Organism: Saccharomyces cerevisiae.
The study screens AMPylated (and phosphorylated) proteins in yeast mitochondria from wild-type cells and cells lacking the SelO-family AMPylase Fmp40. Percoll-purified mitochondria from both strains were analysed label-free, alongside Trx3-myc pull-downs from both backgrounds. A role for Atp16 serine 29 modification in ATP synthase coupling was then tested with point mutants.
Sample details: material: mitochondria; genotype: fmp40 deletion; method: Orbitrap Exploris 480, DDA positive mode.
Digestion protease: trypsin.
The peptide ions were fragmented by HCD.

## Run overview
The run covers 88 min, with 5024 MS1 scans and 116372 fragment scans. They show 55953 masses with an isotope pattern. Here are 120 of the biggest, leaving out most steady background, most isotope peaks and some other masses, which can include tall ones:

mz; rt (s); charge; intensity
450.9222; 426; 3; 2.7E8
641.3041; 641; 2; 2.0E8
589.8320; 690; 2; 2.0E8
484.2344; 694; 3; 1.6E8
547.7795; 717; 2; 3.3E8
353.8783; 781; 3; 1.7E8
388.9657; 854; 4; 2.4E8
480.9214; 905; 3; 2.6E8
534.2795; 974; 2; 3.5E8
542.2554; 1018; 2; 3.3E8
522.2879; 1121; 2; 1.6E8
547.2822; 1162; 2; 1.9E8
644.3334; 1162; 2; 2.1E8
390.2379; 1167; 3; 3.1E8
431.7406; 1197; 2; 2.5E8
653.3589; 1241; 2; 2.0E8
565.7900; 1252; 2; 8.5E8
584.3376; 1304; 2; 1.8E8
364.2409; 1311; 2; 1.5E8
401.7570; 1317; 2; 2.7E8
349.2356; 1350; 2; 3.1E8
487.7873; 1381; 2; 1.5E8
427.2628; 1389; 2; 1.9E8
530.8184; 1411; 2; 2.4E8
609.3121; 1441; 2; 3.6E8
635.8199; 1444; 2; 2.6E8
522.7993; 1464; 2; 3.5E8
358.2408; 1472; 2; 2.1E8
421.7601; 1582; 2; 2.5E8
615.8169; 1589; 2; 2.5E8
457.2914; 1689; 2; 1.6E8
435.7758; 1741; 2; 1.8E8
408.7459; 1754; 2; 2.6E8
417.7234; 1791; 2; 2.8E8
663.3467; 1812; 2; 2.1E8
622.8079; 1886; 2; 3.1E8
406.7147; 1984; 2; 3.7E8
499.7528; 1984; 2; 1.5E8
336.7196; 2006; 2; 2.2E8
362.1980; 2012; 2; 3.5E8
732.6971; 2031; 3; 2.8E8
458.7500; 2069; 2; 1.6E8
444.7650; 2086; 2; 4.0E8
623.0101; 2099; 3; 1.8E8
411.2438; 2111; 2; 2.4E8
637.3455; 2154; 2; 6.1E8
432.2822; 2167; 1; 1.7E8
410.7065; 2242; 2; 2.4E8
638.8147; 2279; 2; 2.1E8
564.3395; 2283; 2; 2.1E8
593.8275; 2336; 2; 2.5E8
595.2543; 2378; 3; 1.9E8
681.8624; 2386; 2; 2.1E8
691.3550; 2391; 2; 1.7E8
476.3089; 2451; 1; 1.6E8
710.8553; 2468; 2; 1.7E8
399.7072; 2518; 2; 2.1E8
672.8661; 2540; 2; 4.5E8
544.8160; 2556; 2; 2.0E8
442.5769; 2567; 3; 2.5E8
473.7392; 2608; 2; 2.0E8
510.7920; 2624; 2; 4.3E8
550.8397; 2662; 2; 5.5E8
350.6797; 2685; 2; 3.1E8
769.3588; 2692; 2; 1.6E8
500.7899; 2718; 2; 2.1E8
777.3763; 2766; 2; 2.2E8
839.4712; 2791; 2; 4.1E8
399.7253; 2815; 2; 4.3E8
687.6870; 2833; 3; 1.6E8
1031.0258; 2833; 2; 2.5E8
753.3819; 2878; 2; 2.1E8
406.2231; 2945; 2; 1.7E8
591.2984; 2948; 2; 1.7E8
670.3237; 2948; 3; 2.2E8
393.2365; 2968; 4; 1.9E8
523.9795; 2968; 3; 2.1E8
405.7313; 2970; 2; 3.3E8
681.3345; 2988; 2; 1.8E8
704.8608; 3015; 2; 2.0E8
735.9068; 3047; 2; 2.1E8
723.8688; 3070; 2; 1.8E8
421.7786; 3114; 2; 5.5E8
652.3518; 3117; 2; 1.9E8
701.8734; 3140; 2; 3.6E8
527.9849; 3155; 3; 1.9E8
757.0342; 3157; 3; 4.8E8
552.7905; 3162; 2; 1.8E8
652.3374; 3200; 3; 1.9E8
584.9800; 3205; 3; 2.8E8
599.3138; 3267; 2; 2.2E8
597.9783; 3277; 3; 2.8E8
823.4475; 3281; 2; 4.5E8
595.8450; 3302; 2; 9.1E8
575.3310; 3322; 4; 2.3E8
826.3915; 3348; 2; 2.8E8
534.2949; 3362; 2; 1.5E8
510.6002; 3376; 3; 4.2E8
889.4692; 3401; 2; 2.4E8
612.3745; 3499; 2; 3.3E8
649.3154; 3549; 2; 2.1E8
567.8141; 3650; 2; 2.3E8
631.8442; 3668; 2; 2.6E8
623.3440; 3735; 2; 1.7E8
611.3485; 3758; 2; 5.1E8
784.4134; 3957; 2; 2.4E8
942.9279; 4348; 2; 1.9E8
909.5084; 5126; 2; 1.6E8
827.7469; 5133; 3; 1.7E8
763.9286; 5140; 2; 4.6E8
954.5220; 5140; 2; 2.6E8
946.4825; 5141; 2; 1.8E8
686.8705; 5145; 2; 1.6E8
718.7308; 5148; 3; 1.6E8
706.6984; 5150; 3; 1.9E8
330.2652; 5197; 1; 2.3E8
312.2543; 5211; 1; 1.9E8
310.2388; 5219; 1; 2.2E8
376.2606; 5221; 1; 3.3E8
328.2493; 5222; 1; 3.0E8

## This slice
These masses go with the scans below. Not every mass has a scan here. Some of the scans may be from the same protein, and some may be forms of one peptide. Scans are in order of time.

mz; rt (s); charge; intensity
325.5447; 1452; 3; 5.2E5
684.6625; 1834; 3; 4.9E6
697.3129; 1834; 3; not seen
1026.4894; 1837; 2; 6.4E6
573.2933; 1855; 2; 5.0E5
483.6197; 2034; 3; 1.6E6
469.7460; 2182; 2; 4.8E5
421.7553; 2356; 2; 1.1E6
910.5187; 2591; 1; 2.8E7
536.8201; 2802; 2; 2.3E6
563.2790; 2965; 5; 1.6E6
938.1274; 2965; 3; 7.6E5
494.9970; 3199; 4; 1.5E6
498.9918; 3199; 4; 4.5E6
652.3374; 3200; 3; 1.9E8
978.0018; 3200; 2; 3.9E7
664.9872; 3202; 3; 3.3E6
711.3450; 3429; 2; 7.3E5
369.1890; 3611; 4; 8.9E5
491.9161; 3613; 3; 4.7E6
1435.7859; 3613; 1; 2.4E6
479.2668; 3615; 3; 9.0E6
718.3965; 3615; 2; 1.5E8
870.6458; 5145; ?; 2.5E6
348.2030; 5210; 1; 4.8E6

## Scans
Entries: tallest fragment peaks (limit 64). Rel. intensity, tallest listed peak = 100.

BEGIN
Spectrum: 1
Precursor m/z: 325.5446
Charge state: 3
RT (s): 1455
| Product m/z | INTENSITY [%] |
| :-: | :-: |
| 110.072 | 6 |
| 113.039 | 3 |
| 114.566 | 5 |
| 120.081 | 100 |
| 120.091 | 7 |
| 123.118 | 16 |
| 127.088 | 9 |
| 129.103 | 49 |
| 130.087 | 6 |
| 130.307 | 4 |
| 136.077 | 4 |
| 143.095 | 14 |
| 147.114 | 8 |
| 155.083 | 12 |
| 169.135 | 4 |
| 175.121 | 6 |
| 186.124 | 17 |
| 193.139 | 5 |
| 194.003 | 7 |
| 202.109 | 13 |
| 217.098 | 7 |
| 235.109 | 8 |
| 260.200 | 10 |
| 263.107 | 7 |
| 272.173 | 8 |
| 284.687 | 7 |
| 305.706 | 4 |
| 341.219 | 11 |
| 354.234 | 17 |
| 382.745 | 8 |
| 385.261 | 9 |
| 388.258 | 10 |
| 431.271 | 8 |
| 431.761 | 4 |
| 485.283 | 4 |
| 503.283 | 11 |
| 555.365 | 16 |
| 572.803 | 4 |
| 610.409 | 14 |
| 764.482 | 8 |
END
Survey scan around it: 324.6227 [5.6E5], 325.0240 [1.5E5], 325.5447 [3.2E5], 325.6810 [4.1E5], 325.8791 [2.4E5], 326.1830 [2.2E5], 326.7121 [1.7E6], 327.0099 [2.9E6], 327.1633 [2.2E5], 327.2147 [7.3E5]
Fragment matches:
- y1, 175.121
- y2, 272.173
- y5++, 305.706
- y6++, 354.234
- y7++, 382.745
- y3, 385.261
- y8++, 431.271
- y5, 610.409
- y7, 764.482
Proposed sequence: IPGPPKLPR (confidence 0.99)

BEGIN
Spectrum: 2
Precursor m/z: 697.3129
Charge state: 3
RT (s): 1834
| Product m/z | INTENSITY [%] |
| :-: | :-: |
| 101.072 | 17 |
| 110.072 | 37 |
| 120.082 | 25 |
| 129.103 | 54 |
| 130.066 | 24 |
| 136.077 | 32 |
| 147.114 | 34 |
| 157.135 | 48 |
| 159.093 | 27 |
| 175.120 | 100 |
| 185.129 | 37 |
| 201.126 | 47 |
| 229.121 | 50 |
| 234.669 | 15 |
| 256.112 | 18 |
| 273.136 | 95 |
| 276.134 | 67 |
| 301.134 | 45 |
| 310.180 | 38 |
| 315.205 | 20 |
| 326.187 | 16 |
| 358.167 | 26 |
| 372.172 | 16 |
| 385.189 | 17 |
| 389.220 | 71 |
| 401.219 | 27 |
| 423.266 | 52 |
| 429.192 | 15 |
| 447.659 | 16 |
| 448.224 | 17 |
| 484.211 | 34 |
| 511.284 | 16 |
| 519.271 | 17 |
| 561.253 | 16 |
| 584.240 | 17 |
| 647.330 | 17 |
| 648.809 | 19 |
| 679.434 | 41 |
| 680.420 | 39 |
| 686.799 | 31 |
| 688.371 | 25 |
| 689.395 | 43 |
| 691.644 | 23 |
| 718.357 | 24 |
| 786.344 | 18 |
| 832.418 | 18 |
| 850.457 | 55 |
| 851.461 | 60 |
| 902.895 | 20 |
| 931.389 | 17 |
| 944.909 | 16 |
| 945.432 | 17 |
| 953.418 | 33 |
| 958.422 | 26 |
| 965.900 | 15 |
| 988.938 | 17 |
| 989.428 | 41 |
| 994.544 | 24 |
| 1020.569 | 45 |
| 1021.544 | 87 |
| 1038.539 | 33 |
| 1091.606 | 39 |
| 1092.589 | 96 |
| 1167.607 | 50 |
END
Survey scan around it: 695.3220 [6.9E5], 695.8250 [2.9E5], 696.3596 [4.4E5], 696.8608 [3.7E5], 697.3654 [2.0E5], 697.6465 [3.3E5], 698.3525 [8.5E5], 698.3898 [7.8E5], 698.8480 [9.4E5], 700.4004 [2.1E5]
Fragment matches:
- Imm-Q, 101.072
- Imm-Y, 136.077
- a2, 157.135
- y1, 175.120
- b2, 185.129
- y4, 448.224
- y6, 647.330
- parent-NH3+++, 691.644
- y7, 718.357
- y14-H2O++, 786.344
- y8, 832.418
- y16++, 902.895
- y17-NH3++, 944.909
- y17++, 953.418
- y18++, 988.938
Proposed sequence: IATSQEAIDQYNAQATGDR plus a potassium ion in place of a proton (+37.956 Da), site not determined (confidence 0.40)

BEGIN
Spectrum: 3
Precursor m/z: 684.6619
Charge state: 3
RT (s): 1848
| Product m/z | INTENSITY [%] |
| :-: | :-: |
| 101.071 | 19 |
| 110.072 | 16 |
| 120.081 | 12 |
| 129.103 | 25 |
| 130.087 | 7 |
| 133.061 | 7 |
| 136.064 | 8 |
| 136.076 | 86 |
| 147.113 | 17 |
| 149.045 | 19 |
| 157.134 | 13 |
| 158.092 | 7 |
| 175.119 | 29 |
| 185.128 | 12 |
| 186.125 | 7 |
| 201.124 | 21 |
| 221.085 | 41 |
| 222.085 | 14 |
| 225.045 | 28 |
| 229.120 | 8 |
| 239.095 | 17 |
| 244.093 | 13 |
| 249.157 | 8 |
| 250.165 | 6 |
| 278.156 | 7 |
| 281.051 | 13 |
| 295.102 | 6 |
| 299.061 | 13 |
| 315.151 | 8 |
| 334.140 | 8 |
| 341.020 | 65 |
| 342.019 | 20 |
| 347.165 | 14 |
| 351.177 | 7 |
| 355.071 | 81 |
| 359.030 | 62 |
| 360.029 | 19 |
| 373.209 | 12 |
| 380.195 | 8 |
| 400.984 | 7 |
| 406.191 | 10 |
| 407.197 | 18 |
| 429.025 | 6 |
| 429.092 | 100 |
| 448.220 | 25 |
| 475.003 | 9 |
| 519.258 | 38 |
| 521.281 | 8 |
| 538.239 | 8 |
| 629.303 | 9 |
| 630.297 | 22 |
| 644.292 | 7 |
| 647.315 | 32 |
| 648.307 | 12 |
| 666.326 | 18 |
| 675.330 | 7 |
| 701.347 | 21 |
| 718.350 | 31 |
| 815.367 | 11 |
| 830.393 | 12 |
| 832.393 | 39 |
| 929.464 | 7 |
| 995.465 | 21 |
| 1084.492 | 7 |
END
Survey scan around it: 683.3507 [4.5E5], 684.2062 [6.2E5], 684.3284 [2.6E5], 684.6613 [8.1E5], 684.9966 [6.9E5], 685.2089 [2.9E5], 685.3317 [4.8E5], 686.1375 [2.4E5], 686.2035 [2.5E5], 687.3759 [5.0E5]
Fragment matches:
- Imm-Q, 101.071
- Imm-Y, 136.076
- a2, 157.134
- y1-NH3, 158.092
- y1, 175.119
- b2, 185.128
- y6-H2O++, 315.151
- y3, 347.165
- b4, 373.209
- y4, 448.220
- y5, 519.258
- y6-H2O, 629.303
- b6, 630.297
- y6, 647.315
- b7, 701.347
- y7, 718.350
- y8-NH3, 815.367
- y8, 832.393
- b9, 929.464
- y9, 995.465
Proposed sequence: IATSQEAIDQYNAQATGDR (confidence 0.99)

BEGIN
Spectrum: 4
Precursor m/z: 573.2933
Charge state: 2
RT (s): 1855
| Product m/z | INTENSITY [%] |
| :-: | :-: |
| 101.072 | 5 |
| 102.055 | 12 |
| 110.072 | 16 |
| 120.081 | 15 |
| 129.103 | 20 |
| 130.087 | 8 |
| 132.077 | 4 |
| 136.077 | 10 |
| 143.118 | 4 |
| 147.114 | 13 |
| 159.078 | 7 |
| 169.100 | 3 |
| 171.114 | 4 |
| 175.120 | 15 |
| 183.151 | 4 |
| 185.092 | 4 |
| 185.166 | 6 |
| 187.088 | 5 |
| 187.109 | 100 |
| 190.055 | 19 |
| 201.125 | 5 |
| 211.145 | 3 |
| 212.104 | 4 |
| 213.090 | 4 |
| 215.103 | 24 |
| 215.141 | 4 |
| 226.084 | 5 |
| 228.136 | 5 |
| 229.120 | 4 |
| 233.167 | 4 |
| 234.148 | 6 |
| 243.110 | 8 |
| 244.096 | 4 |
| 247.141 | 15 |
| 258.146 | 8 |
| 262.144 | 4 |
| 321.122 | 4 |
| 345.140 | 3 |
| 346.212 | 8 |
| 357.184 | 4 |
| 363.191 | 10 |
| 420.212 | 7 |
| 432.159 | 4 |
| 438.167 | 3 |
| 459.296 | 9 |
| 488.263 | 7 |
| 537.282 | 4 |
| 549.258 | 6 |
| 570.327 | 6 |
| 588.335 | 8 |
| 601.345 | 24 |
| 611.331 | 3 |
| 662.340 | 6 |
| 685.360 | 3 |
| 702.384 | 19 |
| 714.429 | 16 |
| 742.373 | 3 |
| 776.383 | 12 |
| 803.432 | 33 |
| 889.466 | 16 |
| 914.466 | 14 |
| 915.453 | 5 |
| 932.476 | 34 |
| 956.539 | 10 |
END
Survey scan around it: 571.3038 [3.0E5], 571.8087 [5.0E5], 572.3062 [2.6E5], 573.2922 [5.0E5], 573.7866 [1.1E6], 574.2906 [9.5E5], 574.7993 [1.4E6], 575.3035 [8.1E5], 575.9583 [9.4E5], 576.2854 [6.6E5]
Fragment matches:
- Imm-Q, 101.072
- y1, 175.120
- b1, 190.055
- b3, 432.159
- y4, 488.263
- y5, 601.345
- y6, 714.429
- y8, 956.539
Proposed sequence: (ac)-M(ox)NQILNAQR (confidence 0.90)

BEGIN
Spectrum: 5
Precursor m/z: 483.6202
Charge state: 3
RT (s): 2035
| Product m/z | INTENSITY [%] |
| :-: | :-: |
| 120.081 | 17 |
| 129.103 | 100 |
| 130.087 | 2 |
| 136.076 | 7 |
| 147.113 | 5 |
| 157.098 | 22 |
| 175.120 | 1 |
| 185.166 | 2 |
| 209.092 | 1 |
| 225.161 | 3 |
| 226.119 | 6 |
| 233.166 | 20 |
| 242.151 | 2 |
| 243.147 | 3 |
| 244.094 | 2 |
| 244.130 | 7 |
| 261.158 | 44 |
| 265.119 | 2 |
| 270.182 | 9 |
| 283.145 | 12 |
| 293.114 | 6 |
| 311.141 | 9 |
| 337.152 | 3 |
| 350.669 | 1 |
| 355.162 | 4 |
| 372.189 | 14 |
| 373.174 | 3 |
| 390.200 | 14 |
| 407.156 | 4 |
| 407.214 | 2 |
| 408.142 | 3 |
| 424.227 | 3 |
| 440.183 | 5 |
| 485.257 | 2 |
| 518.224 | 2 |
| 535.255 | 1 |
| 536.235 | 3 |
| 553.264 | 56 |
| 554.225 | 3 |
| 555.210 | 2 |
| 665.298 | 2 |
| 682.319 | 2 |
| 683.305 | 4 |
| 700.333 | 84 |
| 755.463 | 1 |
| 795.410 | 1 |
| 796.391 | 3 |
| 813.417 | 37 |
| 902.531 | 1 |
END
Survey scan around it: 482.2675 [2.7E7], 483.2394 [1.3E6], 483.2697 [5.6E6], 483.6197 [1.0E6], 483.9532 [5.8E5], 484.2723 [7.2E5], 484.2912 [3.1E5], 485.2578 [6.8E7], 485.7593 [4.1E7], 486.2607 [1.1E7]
Fragment matches:
- Imm-F, 120.081
- y1-H2O, 129.103
- y1-NH3, 130.087
- y1, 147.113
- y7, 755.463
- y8, 902.531
Proposed sequence: KTFGLFANVRPAK (confidence 0.90)

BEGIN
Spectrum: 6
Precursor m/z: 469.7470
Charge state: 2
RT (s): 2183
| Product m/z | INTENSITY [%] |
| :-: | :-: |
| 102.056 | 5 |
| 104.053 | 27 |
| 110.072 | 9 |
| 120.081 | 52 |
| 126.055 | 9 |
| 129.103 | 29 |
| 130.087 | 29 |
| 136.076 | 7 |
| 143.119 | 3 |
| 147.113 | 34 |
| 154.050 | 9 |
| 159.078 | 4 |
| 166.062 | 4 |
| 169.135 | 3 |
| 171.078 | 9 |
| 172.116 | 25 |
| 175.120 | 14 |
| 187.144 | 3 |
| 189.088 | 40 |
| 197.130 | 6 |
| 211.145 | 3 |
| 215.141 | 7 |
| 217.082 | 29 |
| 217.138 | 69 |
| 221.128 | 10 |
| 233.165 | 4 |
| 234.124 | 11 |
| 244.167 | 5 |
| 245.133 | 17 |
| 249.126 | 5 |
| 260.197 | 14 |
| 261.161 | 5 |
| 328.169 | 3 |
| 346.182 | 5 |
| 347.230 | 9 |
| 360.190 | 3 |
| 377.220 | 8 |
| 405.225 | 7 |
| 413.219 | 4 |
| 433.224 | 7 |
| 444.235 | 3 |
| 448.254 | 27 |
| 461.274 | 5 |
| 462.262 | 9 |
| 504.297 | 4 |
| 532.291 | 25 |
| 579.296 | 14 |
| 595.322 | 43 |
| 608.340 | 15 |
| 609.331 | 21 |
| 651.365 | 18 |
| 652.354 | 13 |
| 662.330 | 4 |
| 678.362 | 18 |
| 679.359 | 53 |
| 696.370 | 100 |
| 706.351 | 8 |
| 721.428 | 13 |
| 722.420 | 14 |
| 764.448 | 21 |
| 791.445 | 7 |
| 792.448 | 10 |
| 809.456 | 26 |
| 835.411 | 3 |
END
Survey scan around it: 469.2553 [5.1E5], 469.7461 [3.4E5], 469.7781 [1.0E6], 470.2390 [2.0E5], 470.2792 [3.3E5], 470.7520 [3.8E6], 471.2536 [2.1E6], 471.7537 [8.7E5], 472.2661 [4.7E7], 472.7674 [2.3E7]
Fragment matches:
- a1, 102.056
- Imm-F, 120.081
- y1-H2O, 129.103
- y1-NH3, 130.087
- y1, 147.113
- a2, 189.088
- b2, 217.082
- y2, 260.197
- y3, 347.230
- y7++, 405.225
- y4, 462.262
- y6, 722.420
Proposed sequence: (ac)-SSFIDSIK (confidence 0.98)

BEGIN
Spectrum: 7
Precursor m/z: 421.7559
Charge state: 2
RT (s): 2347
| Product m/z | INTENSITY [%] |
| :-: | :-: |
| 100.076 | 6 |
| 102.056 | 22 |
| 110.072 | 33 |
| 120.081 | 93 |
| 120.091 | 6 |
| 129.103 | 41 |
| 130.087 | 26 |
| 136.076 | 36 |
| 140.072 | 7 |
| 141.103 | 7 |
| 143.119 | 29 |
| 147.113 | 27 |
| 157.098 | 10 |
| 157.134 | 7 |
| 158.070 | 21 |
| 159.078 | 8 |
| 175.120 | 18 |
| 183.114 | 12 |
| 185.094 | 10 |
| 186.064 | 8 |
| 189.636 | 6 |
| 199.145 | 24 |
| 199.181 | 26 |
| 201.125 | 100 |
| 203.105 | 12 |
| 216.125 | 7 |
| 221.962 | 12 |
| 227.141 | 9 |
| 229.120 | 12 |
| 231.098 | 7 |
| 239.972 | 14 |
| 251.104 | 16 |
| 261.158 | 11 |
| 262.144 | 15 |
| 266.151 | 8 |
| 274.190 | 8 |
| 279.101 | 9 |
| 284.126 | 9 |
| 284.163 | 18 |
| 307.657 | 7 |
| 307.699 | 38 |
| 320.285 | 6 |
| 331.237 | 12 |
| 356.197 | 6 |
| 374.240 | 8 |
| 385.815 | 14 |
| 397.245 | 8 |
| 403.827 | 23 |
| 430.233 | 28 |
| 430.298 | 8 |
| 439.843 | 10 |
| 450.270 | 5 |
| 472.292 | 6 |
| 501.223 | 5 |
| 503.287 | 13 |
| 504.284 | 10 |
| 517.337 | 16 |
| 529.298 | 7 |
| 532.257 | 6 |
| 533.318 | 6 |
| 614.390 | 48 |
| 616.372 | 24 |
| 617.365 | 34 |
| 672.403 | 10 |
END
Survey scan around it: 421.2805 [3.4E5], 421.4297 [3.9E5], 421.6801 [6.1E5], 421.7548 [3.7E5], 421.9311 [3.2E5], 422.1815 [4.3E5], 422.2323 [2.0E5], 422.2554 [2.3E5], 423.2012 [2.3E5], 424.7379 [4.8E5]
Fragment matches:
- y1-H2O, 129.103
- y1-NH3, 130.087
- y1, 147.113
- a2, 201.125
- b2, 229.120
- internal-PSV-H2O, 266.151
- internal-PSV, 284.163
- y6++, 307.699
- y3, 331.237
- internal-LPSV, 397.245
- y5, 517.337
- y6, 614.390
Proposed sequence: DLPSVLAK (confidence 0.99)

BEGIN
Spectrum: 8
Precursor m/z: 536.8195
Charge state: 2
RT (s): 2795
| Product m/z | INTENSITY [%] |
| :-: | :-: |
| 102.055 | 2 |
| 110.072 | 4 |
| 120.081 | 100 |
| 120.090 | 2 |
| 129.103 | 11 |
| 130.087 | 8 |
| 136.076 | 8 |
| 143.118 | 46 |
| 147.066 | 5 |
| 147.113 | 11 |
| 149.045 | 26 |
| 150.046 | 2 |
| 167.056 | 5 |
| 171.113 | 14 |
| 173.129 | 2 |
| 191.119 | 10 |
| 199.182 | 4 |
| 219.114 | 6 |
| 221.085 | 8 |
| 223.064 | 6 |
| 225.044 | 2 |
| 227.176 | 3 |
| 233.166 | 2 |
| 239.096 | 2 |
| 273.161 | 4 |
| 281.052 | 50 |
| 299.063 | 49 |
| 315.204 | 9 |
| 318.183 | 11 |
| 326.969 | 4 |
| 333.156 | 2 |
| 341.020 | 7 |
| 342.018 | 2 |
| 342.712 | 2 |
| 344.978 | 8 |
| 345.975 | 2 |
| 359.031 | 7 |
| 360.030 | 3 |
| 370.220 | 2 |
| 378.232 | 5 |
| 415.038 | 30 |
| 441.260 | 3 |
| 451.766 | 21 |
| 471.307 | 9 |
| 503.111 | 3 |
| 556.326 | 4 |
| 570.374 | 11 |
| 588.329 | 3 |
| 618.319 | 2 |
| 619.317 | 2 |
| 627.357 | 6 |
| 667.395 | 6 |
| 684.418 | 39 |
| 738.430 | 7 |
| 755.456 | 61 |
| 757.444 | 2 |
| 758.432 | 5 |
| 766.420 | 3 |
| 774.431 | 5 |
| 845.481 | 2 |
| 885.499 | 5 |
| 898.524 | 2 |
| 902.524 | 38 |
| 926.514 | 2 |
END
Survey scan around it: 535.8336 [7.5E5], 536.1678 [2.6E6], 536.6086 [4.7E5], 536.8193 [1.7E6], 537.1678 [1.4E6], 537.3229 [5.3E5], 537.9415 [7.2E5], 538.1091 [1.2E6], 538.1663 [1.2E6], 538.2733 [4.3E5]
Compared with scan 5, the neutral mass is about 376.21 Da lighter. Shared peaks include that scan's y1, y7 and y8.
Fragment matches:
- Imm-F, 120.081
- y1-H2O, 129.103
- y1-NH3, 130.087
- a2, 143.118
- y1, 147.113
- b2, 171.113
- internal-FA-CO, 191.119
- internal-FA, 219.114
- y3, 315.204
- b3, 318.183
- internal-FAN, 333.156
- y6++, 342.712
- internal-NVR, 370.220
- y7++, 378.232
- internal-ANVR, 441.260
- y8++, 451.766
- y4, 471.307
- y5, 570.374
- y6-NH3, 667.395
- y6, 684.418
- y7-NH3, 738.430
- y7, 755.456
- b7, 758.432
- y8-NH3, 885.499
- y8, 902.524
Proposed sequence: GLFANVRPAK (confidence 0.99)

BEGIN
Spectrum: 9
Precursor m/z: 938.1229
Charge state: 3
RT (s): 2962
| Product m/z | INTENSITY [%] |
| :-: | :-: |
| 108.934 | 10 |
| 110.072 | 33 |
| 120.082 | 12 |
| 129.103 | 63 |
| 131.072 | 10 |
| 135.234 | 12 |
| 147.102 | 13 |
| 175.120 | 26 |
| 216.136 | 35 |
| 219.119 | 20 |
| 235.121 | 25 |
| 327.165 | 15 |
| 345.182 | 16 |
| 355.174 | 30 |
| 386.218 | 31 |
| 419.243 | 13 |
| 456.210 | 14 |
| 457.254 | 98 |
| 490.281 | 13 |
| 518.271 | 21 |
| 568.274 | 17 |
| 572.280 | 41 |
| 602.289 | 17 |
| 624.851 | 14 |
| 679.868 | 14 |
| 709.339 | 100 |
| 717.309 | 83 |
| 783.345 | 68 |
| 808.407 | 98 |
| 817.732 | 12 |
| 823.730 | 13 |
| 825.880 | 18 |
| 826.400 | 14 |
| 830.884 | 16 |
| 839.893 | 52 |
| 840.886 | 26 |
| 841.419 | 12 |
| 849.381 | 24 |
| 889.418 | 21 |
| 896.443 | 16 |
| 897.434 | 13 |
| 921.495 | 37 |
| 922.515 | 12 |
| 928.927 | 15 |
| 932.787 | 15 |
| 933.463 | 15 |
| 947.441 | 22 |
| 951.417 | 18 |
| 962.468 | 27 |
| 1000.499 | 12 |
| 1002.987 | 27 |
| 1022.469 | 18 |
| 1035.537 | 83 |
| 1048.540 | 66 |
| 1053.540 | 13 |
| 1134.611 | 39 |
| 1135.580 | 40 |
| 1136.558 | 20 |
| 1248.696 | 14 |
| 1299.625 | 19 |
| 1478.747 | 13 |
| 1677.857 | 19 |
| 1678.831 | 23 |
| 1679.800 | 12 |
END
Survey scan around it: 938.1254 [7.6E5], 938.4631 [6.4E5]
Fragment matches:
- Imm-H, 110.072
- y1, 175.120
- b2, 216.136
- internal-PH, 235.121
- b3-H2O, 327.165
- b3, 345.182
- y6++, 355.174
- y3, 386.218
- internal-PHAI, 419.243
- b4-NH3, 456.210
- y4, 457.254
- internal-PHAIA, 490.281
- y9++, 518.271
- b10++, 568.274
- y5, 572.280
- b5, 602.289
- y6, 709.339
- b6, 717.309
- b14++, 783.345
- y7, 808.407
- b15-H2O++, 830.884
- b15++, 839.893
- b16++, 889.418
- y8, 921.495
- b8, 951.417
- b18++, 1002.987
- b9, 1022.469
- y9, 1035.537
- y19++, 1048.540
- y10, 1134.611
- y15, 1677.857
Proposed sequence: SKEQEDPHAIAEDDIVNIVHDAPNR (confidence 0.99)

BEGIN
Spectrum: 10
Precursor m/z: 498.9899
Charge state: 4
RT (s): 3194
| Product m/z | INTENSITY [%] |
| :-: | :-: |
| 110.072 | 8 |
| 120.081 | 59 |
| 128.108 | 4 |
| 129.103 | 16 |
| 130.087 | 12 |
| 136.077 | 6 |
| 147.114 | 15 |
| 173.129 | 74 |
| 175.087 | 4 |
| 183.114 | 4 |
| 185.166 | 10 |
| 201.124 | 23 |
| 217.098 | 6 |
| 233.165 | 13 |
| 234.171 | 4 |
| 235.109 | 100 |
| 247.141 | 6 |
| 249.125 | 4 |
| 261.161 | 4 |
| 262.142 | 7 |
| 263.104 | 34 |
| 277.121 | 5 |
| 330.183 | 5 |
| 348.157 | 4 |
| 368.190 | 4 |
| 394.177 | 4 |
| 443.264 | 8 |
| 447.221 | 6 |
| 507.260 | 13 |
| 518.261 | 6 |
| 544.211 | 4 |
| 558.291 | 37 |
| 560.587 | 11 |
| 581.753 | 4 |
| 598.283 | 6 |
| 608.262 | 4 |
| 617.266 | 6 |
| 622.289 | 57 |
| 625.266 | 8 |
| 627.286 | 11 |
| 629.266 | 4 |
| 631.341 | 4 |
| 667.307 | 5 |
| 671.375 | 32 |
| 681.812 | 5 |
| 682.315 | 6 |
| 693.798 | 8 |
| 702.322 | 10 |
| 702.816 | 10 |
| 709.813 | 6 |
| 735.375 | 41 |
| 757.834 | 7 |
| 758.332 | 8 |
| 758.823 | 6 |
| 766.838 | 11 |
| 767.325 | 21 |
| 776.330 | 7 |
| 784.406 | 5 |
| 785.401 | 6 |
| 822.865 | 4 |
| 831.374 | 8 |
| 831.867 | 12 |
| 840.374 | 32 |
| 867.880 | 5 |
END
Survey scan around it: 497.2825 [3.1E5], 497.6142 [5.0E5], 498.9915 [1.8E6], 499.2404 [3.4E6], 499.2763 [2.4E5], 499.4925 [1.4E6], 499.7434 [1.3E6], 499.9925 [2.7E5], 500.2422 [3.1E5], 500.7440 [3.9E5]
Fragment matches:
- Imm-H, 110.072
- Imm-F, 120.081
- y1-H2O, 129.103
- y1-NH3, 130.087
- y1, 147.114
- a2, 173.129
- b2-H2O, 183.114
- b2, 201.124
- internal-IF-CO, 233.165
- internal-FE-CO, 249.125
- internal-IF, 261.161
- y2, 262.142
- internal-FE, 277.121
- internal-FEA, 348.157
- b4-H2O, 443.264
- y4, 447.221
- y5, 518.261
- y16+++, 560.587
- y17+++, 598.283
- y12-H2O++, 608.262
- y12++, 617.266
- y18+++, 627.286
- y6, 631.341
- b13++, 681.812
- b13++ iso1, 682.315
- y14-NH3++, 693.798
- y14++, 702.322
- y15-H2O++, 757.834
- y15-NH3++, 758.332
- y15++, 766.838
- y16-H2O++, 831.374
- y16-NH3++, 831.867
- y16++, 840.374
Proposed sequence: ISIFEAVHGSAPDIAGQDK with a calcium ion in place of two protons (+37.947 Da); the site is not settled (confidence 0.90)

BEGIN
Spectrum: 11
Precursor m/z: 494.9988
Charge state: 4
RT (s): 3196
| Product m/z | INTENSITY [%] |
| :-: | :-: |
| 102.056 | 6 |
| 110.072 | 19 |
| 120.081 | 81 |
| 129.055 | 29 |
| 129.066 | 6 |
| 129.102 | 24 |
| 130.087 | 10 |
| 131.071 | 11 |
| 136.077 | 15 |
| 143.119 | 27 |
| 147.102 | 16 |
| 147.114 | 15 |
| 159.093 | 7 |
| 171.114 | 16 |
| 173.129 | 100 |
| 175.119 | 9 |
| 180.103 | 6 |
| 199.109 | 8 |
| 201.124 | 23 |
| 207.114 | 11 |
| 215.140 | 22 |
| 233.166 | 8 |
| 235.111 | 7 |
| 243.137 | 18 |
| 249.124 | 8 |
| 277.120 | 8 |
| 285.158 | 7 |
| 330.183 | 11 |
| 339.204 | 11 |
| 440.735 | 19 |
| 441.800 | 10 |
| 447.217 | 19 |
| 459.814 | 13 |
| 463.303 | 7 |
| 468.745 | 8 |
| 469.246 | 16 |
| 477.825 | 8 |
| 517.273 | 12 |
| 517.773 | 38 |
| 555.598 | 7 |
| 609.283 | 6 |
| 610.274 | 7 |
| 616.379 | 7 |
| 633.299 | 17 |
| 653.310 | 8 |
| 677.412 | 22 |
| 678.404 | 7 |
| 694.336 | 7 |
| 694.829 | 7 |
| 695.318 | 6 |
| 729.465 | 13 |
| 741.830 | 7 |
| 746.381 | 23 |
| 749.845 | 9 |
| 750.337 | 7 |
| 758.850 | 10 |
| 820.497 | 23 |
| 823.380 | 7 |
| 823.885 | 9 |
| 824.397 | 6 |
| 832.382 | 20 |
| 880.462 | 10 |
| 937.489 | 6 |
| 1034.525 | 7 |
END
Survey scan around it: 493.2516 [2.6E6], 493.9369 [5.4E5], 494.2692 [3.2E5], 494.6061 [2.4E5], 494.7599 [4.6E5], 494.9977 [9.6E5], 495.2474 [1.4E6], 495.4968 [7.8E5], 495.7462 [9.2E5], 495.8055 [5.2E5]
Fragment matches:
- Imm-E, 102.056
- Imm-H, 110.072
- Imm-F, 120.081
- y1-H2O, 129.102
- y1-NH3, 130.087
- y1, 147.114
- a2, 173.129
- b2, 201.124
- y4, 447.217
- b9-H2O++, 468.745
- y12++, 609.283
- y14++, 694.336
- y15-H2O++, 749.845
- y7-H2O, 750.337
- y15++, 758.850
- y16-H2O++, 823.380
- y16-NH3++, 823.885
- y16++, 832.382
Proposed sequence: ISIFEAVHGSAPDIAGQDK + a sodium ion in place of a proton (+21.982 Da) (site open) (confidence 0.40)

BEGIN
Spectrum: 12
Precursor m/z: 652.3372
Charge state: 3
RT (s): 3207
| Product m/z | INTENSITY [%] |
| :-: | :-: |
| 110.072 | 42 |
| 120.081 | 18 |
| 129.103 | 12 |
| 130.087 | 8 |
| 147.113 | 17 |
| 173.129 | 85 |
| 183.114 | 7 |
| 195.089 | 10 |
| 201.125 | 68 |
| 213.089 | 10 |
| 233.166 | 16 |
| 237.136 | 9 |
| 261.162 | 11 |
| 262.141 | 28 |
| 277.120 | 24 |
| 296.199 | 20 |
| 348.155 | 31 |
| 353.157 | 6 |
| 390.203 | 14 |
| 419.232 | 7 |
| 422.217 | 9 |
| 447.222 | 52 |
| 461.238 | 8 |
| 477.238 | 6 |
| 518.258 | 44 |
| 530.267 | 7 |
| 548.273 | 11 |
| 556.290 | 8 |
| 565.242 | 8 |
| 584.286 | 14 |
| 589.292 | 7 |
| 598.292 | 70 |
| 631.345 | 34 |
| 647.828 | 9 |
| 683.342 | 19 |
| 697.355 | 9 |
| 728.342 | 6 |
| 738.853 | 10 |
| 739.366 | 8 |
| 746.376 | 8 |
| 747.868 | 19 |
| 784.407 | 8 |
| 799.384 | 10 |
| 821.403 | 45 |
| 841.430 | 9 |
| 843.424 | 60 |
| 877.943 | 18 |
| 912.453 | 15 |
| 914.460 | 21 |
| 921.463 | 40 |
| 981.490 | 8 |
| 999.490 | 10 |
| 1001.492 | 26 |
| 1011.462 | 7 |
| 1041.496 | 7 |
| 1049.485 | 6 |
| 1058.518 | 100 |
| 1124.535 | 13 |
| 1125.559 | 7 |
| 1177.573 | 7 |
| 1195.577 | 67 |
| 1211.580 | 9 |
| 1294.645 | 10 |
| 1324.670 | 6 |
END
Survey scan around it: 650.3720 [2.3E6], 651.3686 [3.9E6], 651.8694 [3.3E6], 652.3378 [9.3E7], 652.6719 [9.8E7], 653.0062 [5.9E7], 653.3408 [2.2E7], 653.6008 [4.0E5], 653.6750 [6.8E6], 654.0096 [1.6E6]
Against scan 10, the neutral mass is about 37.94 Da lighter. The peaks in common include that scan's b2, y1, y2, y4, y5 and y6. Shifted by that mass, divided by the ion's charge: scan 10's y12++ to 598.292, y14++ to 683.342, y15++ to 747.868, y16++ to 821.403.
Fragment matches:
- Imm-H, 110.072
- Imm-F, 120.081
- y1-H2O, 129.103
- y1-NH3, 130.087
- y1, 147.113
- a2, 173.129
- b2-H2O, 183.114
- internal-HG, 195.089
- b2, 201.125
- internal-PD, 213.089
- internal-IF-CO, 233.166
- internal-VH, 237.136
- internal-IF, 261.162
- y2, 262.141
- internal-FE, 277.120
- b3-H2O, 296.199
- internal-FEA, 348.155
- internal-HGSA, 353.157
- y3, 390.203
- y8++, 422.217
- y4, 447.222
- internal-SIFE, 477.238
- y5, 518.258
- y12-H2O++, 589.292
- y12++, 598.292
- y6, 631.345
- y13++, 647.828
- y14++, 683.342
- y15-H2O++, 738.853
- y7, 746.376
- y15++, 747.868
- y16++, 821.403
- y8, 843.424
- y17++, 877.943
- y18-H2O++, 912.453
- y9, 914.460
- y18++, 921.463
- y10, 1001.492
- y11-NH3, 1041.496
- y11, 1058.518
- y12-H2O, 1177.573
- y12, 1195.577
- y13, 1294.645
- b13, 1324.670
Proposed sequence: ISIFEAVHGSAPDIAGQDK (confidence 0.99)

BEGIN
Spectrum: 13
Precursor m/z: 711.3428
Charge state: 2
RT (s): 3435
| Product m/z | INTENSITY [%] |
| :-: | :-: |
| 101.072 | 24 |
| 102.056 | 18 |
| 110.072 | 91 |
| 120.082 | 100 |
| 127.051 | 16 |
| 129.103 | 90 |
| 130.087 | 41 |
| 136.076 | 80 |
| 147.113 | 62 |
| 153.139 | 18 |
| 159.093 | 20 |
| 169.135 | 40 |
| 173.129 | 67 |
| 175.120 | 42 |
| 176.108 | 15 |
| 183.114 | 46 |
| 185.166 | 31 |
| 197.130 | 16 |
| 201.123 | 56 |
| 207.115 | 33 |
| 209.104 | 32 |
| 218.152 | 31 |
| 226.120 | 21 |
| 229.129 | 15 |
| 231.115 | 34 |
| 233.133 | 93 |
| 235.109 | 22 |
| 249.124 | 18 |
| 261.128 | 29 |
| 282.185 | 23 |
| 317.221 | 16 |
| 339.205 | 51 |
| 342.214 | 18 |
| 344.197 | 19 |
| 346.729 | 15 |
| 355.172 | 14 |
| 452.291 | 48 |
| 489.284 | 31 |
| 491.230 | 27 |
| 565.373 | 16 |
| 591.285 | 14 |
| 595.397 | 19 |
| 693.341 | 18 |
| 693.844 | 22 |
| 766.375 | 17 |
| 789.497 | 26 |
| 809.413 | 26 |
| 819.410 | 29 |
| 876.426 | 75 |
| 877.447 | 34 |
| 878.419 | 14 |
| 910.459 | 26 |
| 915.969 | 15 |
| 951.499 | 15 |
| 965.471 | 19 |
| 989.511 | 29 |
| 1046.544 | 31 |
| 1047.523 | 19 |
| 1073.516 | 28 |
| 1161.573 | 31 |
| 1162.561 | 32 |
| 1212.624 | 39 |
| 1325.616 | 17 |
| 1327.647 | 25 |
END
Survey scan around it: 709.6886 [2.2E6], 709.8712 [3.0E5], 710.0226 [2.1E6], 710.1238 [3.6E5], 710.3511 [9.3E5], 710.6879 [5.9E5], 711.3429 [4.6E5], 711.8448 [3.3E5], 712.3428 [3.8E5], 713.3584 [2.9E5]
Fragment matches: none made
Proposed sequence: unidentified

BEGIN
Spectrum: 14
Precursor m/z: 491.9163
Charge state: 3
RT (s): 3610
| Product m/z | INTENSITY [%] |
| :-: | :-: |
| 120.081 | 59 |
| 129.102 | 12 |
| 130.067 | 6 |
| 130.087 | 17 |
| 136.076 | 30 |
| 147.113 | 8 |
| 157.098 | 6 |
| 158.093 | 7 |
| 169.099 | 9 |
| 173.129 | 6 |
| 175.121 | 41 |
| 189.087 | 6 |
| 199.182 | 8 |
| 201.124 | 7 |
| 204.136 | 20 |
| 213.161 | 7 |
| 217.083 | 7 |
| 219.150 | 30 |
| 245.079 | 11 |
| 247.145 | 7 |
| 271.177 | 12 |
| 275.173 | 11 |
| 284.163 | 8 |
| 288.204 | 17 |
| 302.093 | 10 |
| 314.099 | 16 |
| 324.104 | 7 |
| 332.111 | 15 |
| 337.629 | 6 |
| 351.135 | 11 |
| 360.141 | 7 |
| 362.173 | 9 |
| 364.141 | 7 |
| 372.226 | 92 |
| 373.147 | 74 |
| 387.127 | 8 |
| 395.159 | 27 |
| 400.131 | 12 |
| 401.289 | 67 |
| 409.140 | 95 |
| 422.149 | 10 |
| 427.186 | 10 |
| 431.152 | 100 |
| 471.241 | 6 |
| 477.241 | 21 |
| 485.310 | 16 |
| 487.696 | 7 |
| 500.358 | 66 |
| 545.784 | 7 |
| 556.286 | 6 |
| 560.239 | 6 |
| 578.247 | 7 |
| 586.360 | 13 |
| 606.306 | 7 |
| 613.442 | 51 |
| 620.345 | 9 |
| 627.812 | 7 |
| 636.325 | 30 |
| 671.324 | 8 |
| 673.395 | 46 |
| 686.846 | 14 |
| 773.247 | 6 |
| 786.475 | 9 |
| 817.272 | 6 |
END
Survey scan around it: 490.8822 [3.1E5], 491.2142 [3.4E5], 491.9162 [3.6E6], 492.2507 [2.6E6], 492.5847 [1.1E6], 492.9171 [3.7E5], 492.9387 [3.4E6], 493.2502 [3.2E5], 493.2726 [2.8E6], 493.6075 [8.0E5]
Fragment matches:
- Imm-Y, 136.076
- y1-NH3, 158.093
- y1, 175.121
- y2-NH3, 271.177
- y2, 288.204
- y3, 401.289
- y4, 500.358
- y9-H2O++, 545.784
- y5, 613.442
- y10-NH3++, 627.812
- y10++, 636.325
- y11++, 686.846
Proposed sequence: TTYENVDLVLIR, carrying a calcium ion in place of two protons (+37.947 Da) at an undetermined site (confidence 0.90)

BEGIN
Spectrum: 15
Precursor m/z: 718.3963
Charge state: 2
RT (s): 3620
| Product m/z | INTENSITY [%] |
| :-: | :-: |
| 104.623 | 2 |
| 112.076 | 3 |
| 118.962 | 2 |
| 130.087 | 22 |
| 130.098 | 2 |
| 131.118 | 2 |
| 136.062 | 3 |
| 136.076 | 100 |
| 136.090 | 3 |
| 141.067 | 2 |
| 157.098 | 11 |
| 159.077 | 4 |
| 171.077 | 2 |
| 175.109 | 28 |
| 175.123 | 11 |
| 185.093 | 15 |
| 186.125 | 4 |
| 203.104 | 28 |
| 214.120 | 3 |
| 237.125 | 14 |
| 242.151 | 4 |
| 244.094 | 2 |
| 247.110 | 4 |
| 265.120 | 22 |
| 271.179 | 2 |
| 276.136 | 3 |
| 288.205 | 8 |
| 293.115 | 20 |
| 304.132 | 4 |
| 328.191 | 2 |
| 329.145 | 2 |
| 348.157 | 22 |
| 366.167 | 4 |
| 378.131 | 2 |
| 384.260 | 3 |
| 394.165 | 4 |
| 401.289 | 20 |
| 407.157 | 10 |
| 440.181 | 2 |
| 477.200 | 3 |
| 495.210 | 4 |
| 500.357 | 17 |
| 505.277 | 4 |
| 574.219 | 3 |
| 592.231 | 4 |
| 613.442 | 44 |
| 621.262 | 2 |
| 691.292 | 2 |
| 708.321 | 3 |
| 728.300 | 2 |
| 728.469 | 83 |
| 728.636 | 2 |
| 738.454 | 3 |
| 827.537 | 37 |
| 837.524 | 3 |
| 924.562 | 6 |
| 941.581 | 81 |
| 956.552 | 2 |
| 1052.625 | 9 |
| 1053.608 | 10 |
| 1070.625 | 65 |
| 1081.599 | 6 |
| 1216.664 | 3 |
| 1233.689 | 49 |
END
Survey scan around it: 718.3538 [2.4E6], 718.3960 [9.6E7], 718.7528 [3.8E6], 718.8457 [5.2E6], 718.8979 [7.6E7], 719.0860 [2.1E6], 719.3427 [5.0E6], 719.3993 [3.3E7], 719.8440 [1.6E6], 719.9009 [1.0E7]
Against scan 14, this peptide measures about 37.95 Da lighter. The peaks in common include scan 14's y2, y3, y4 and y5.
Fragment matches:
- Imm-Y, 136.076
- a2, 175.109
- b2-H2O, 185.093
- internal-NV-CO, 186.125
- b2, 203.104
- internal-NV, 214.120
- internal-TY-CO, 237.125
- internal-EN, 244.094
- internal-TY-H2O, 247.110
- internal-TY, 265.120
- y2-NH3, 271.179
- y2, 288.205
- internal-YE, 293.115
- internal-NVD, 329.145
- b3-H2O, 348.157
- b3, 366.167
- y3-NH3, 384.260
- internal-TYE, 394.165
- y3, 401.289
- internal-YEN, 407.157
- b4-H2O, 477.200
- b4, 495.210
- y4, 500.357
- b5-NH3, 592.231
- y5, 613.442
- b6-NH3, 691.292
- b6, 708.321
- y6, 728.469
- y7, 827.537
- y8-NH3, 924.562
- y8, 941.581
- y9, 1070.625
- y10-NH3, 1216.664
- y10, 1233.689
Proposed sequence: TTYENVDLVLIR (confidence 0.99)

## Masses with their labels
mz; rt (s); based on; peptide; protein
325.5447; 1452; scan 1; IPGPPKLPR; SDH8
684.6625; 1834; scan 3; IATSQEAIDQYNAQATGDR; SDH8
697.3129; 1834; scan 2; IATSQEAIDQYNAQATGDR + a potassium ion in place of a proton (+37.956 Da) (site open) (only a guess); SDH8, if the peptide is right
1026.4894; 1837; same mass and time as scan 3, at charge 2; IATSQEAIDQYNAQATGDR; SDH8
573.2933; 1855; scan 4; (ac)-M(ox)NQILNAQR; PXP2
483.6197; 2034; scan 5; KTFGLFANVRPAK; IDH2
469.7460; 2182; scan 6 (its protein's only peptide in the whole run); (ac)-SSFIDSIK; YOR331C (rests on one peptide)
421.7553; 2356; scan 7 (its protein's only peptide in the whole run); DLPSVLAK; RRG1 (rests on one peptide)
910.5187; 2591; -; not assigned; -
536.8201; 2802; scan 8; GLFANVRPAK; IDH2
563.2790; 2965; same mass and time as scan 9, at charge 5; SKEQEDPHAIAEDDIVNIVHDAPNR; FMP33
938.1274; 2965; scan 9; SKEQEDPHAIAEDDIVNIVHDAPNR; FMP33
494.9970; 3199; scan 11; ISIFEAVHGSAPDIAGQDK with a sodium ion in place of a proton (+21.982 Da); the site is not settled (only a guess); IDH2, if the peptide is right
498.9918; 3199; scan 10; ISIFEAVHGSAPDIAGQDK + a calcium ion in place of two protons (+37.947 Da) (site open); IDH2
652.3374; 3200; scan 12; ISIFEAVHGSAPDIAGQDK; IDH2
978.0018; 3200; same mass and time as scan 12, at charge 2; ISIFEAVHGSAPDIAGQDK; IDH2
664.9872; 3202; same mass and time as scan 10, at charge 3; ISIFEAVHGSAPDIAGQDK with a calcium ion in place of two protons (+37.947 Da) (unlocalised); IDH2
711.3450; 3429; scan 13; not assigned; -
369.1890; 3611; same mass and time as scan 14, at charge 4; TTYENVDLVLIR, carrying a calcium ion in place of two protons (+37.947 Da) at an undetermined site; IDH2
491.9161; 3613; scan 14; TTYENVDLVLIR, carrying a calcium ion in place of two protons (+37.947 Da) at an undetermined site; IDH2
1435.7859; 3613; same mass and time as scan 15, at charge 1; TTYENVDLVLIR; IDH2
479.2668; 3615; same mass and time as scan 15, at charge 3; TTYENVDLVLIR; IDH2
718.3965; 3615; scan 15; TTYENVDLVLIR; IDH2
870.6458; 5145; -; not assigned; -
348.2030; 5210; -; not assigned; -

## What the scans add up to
- Scans 1 and 3: 2 peptides of Succinate dehydrogenase assembly factor 4, mitochondrial (SDH8, P38345). These scans cover residues 38-46 and 58-76 of its 138 residues. Scan 2 may belong here too.
- Scans 5, 8, 10, 12, 14 and 15: 4 peptides of Isocitrate dehydrogenase [NAD] subunit 2, mitochondrial (IDH2, P28241). These scans cover residues 120-132, 139-150 and 289-307 of its 369 residues. Scan 11 may belong here too.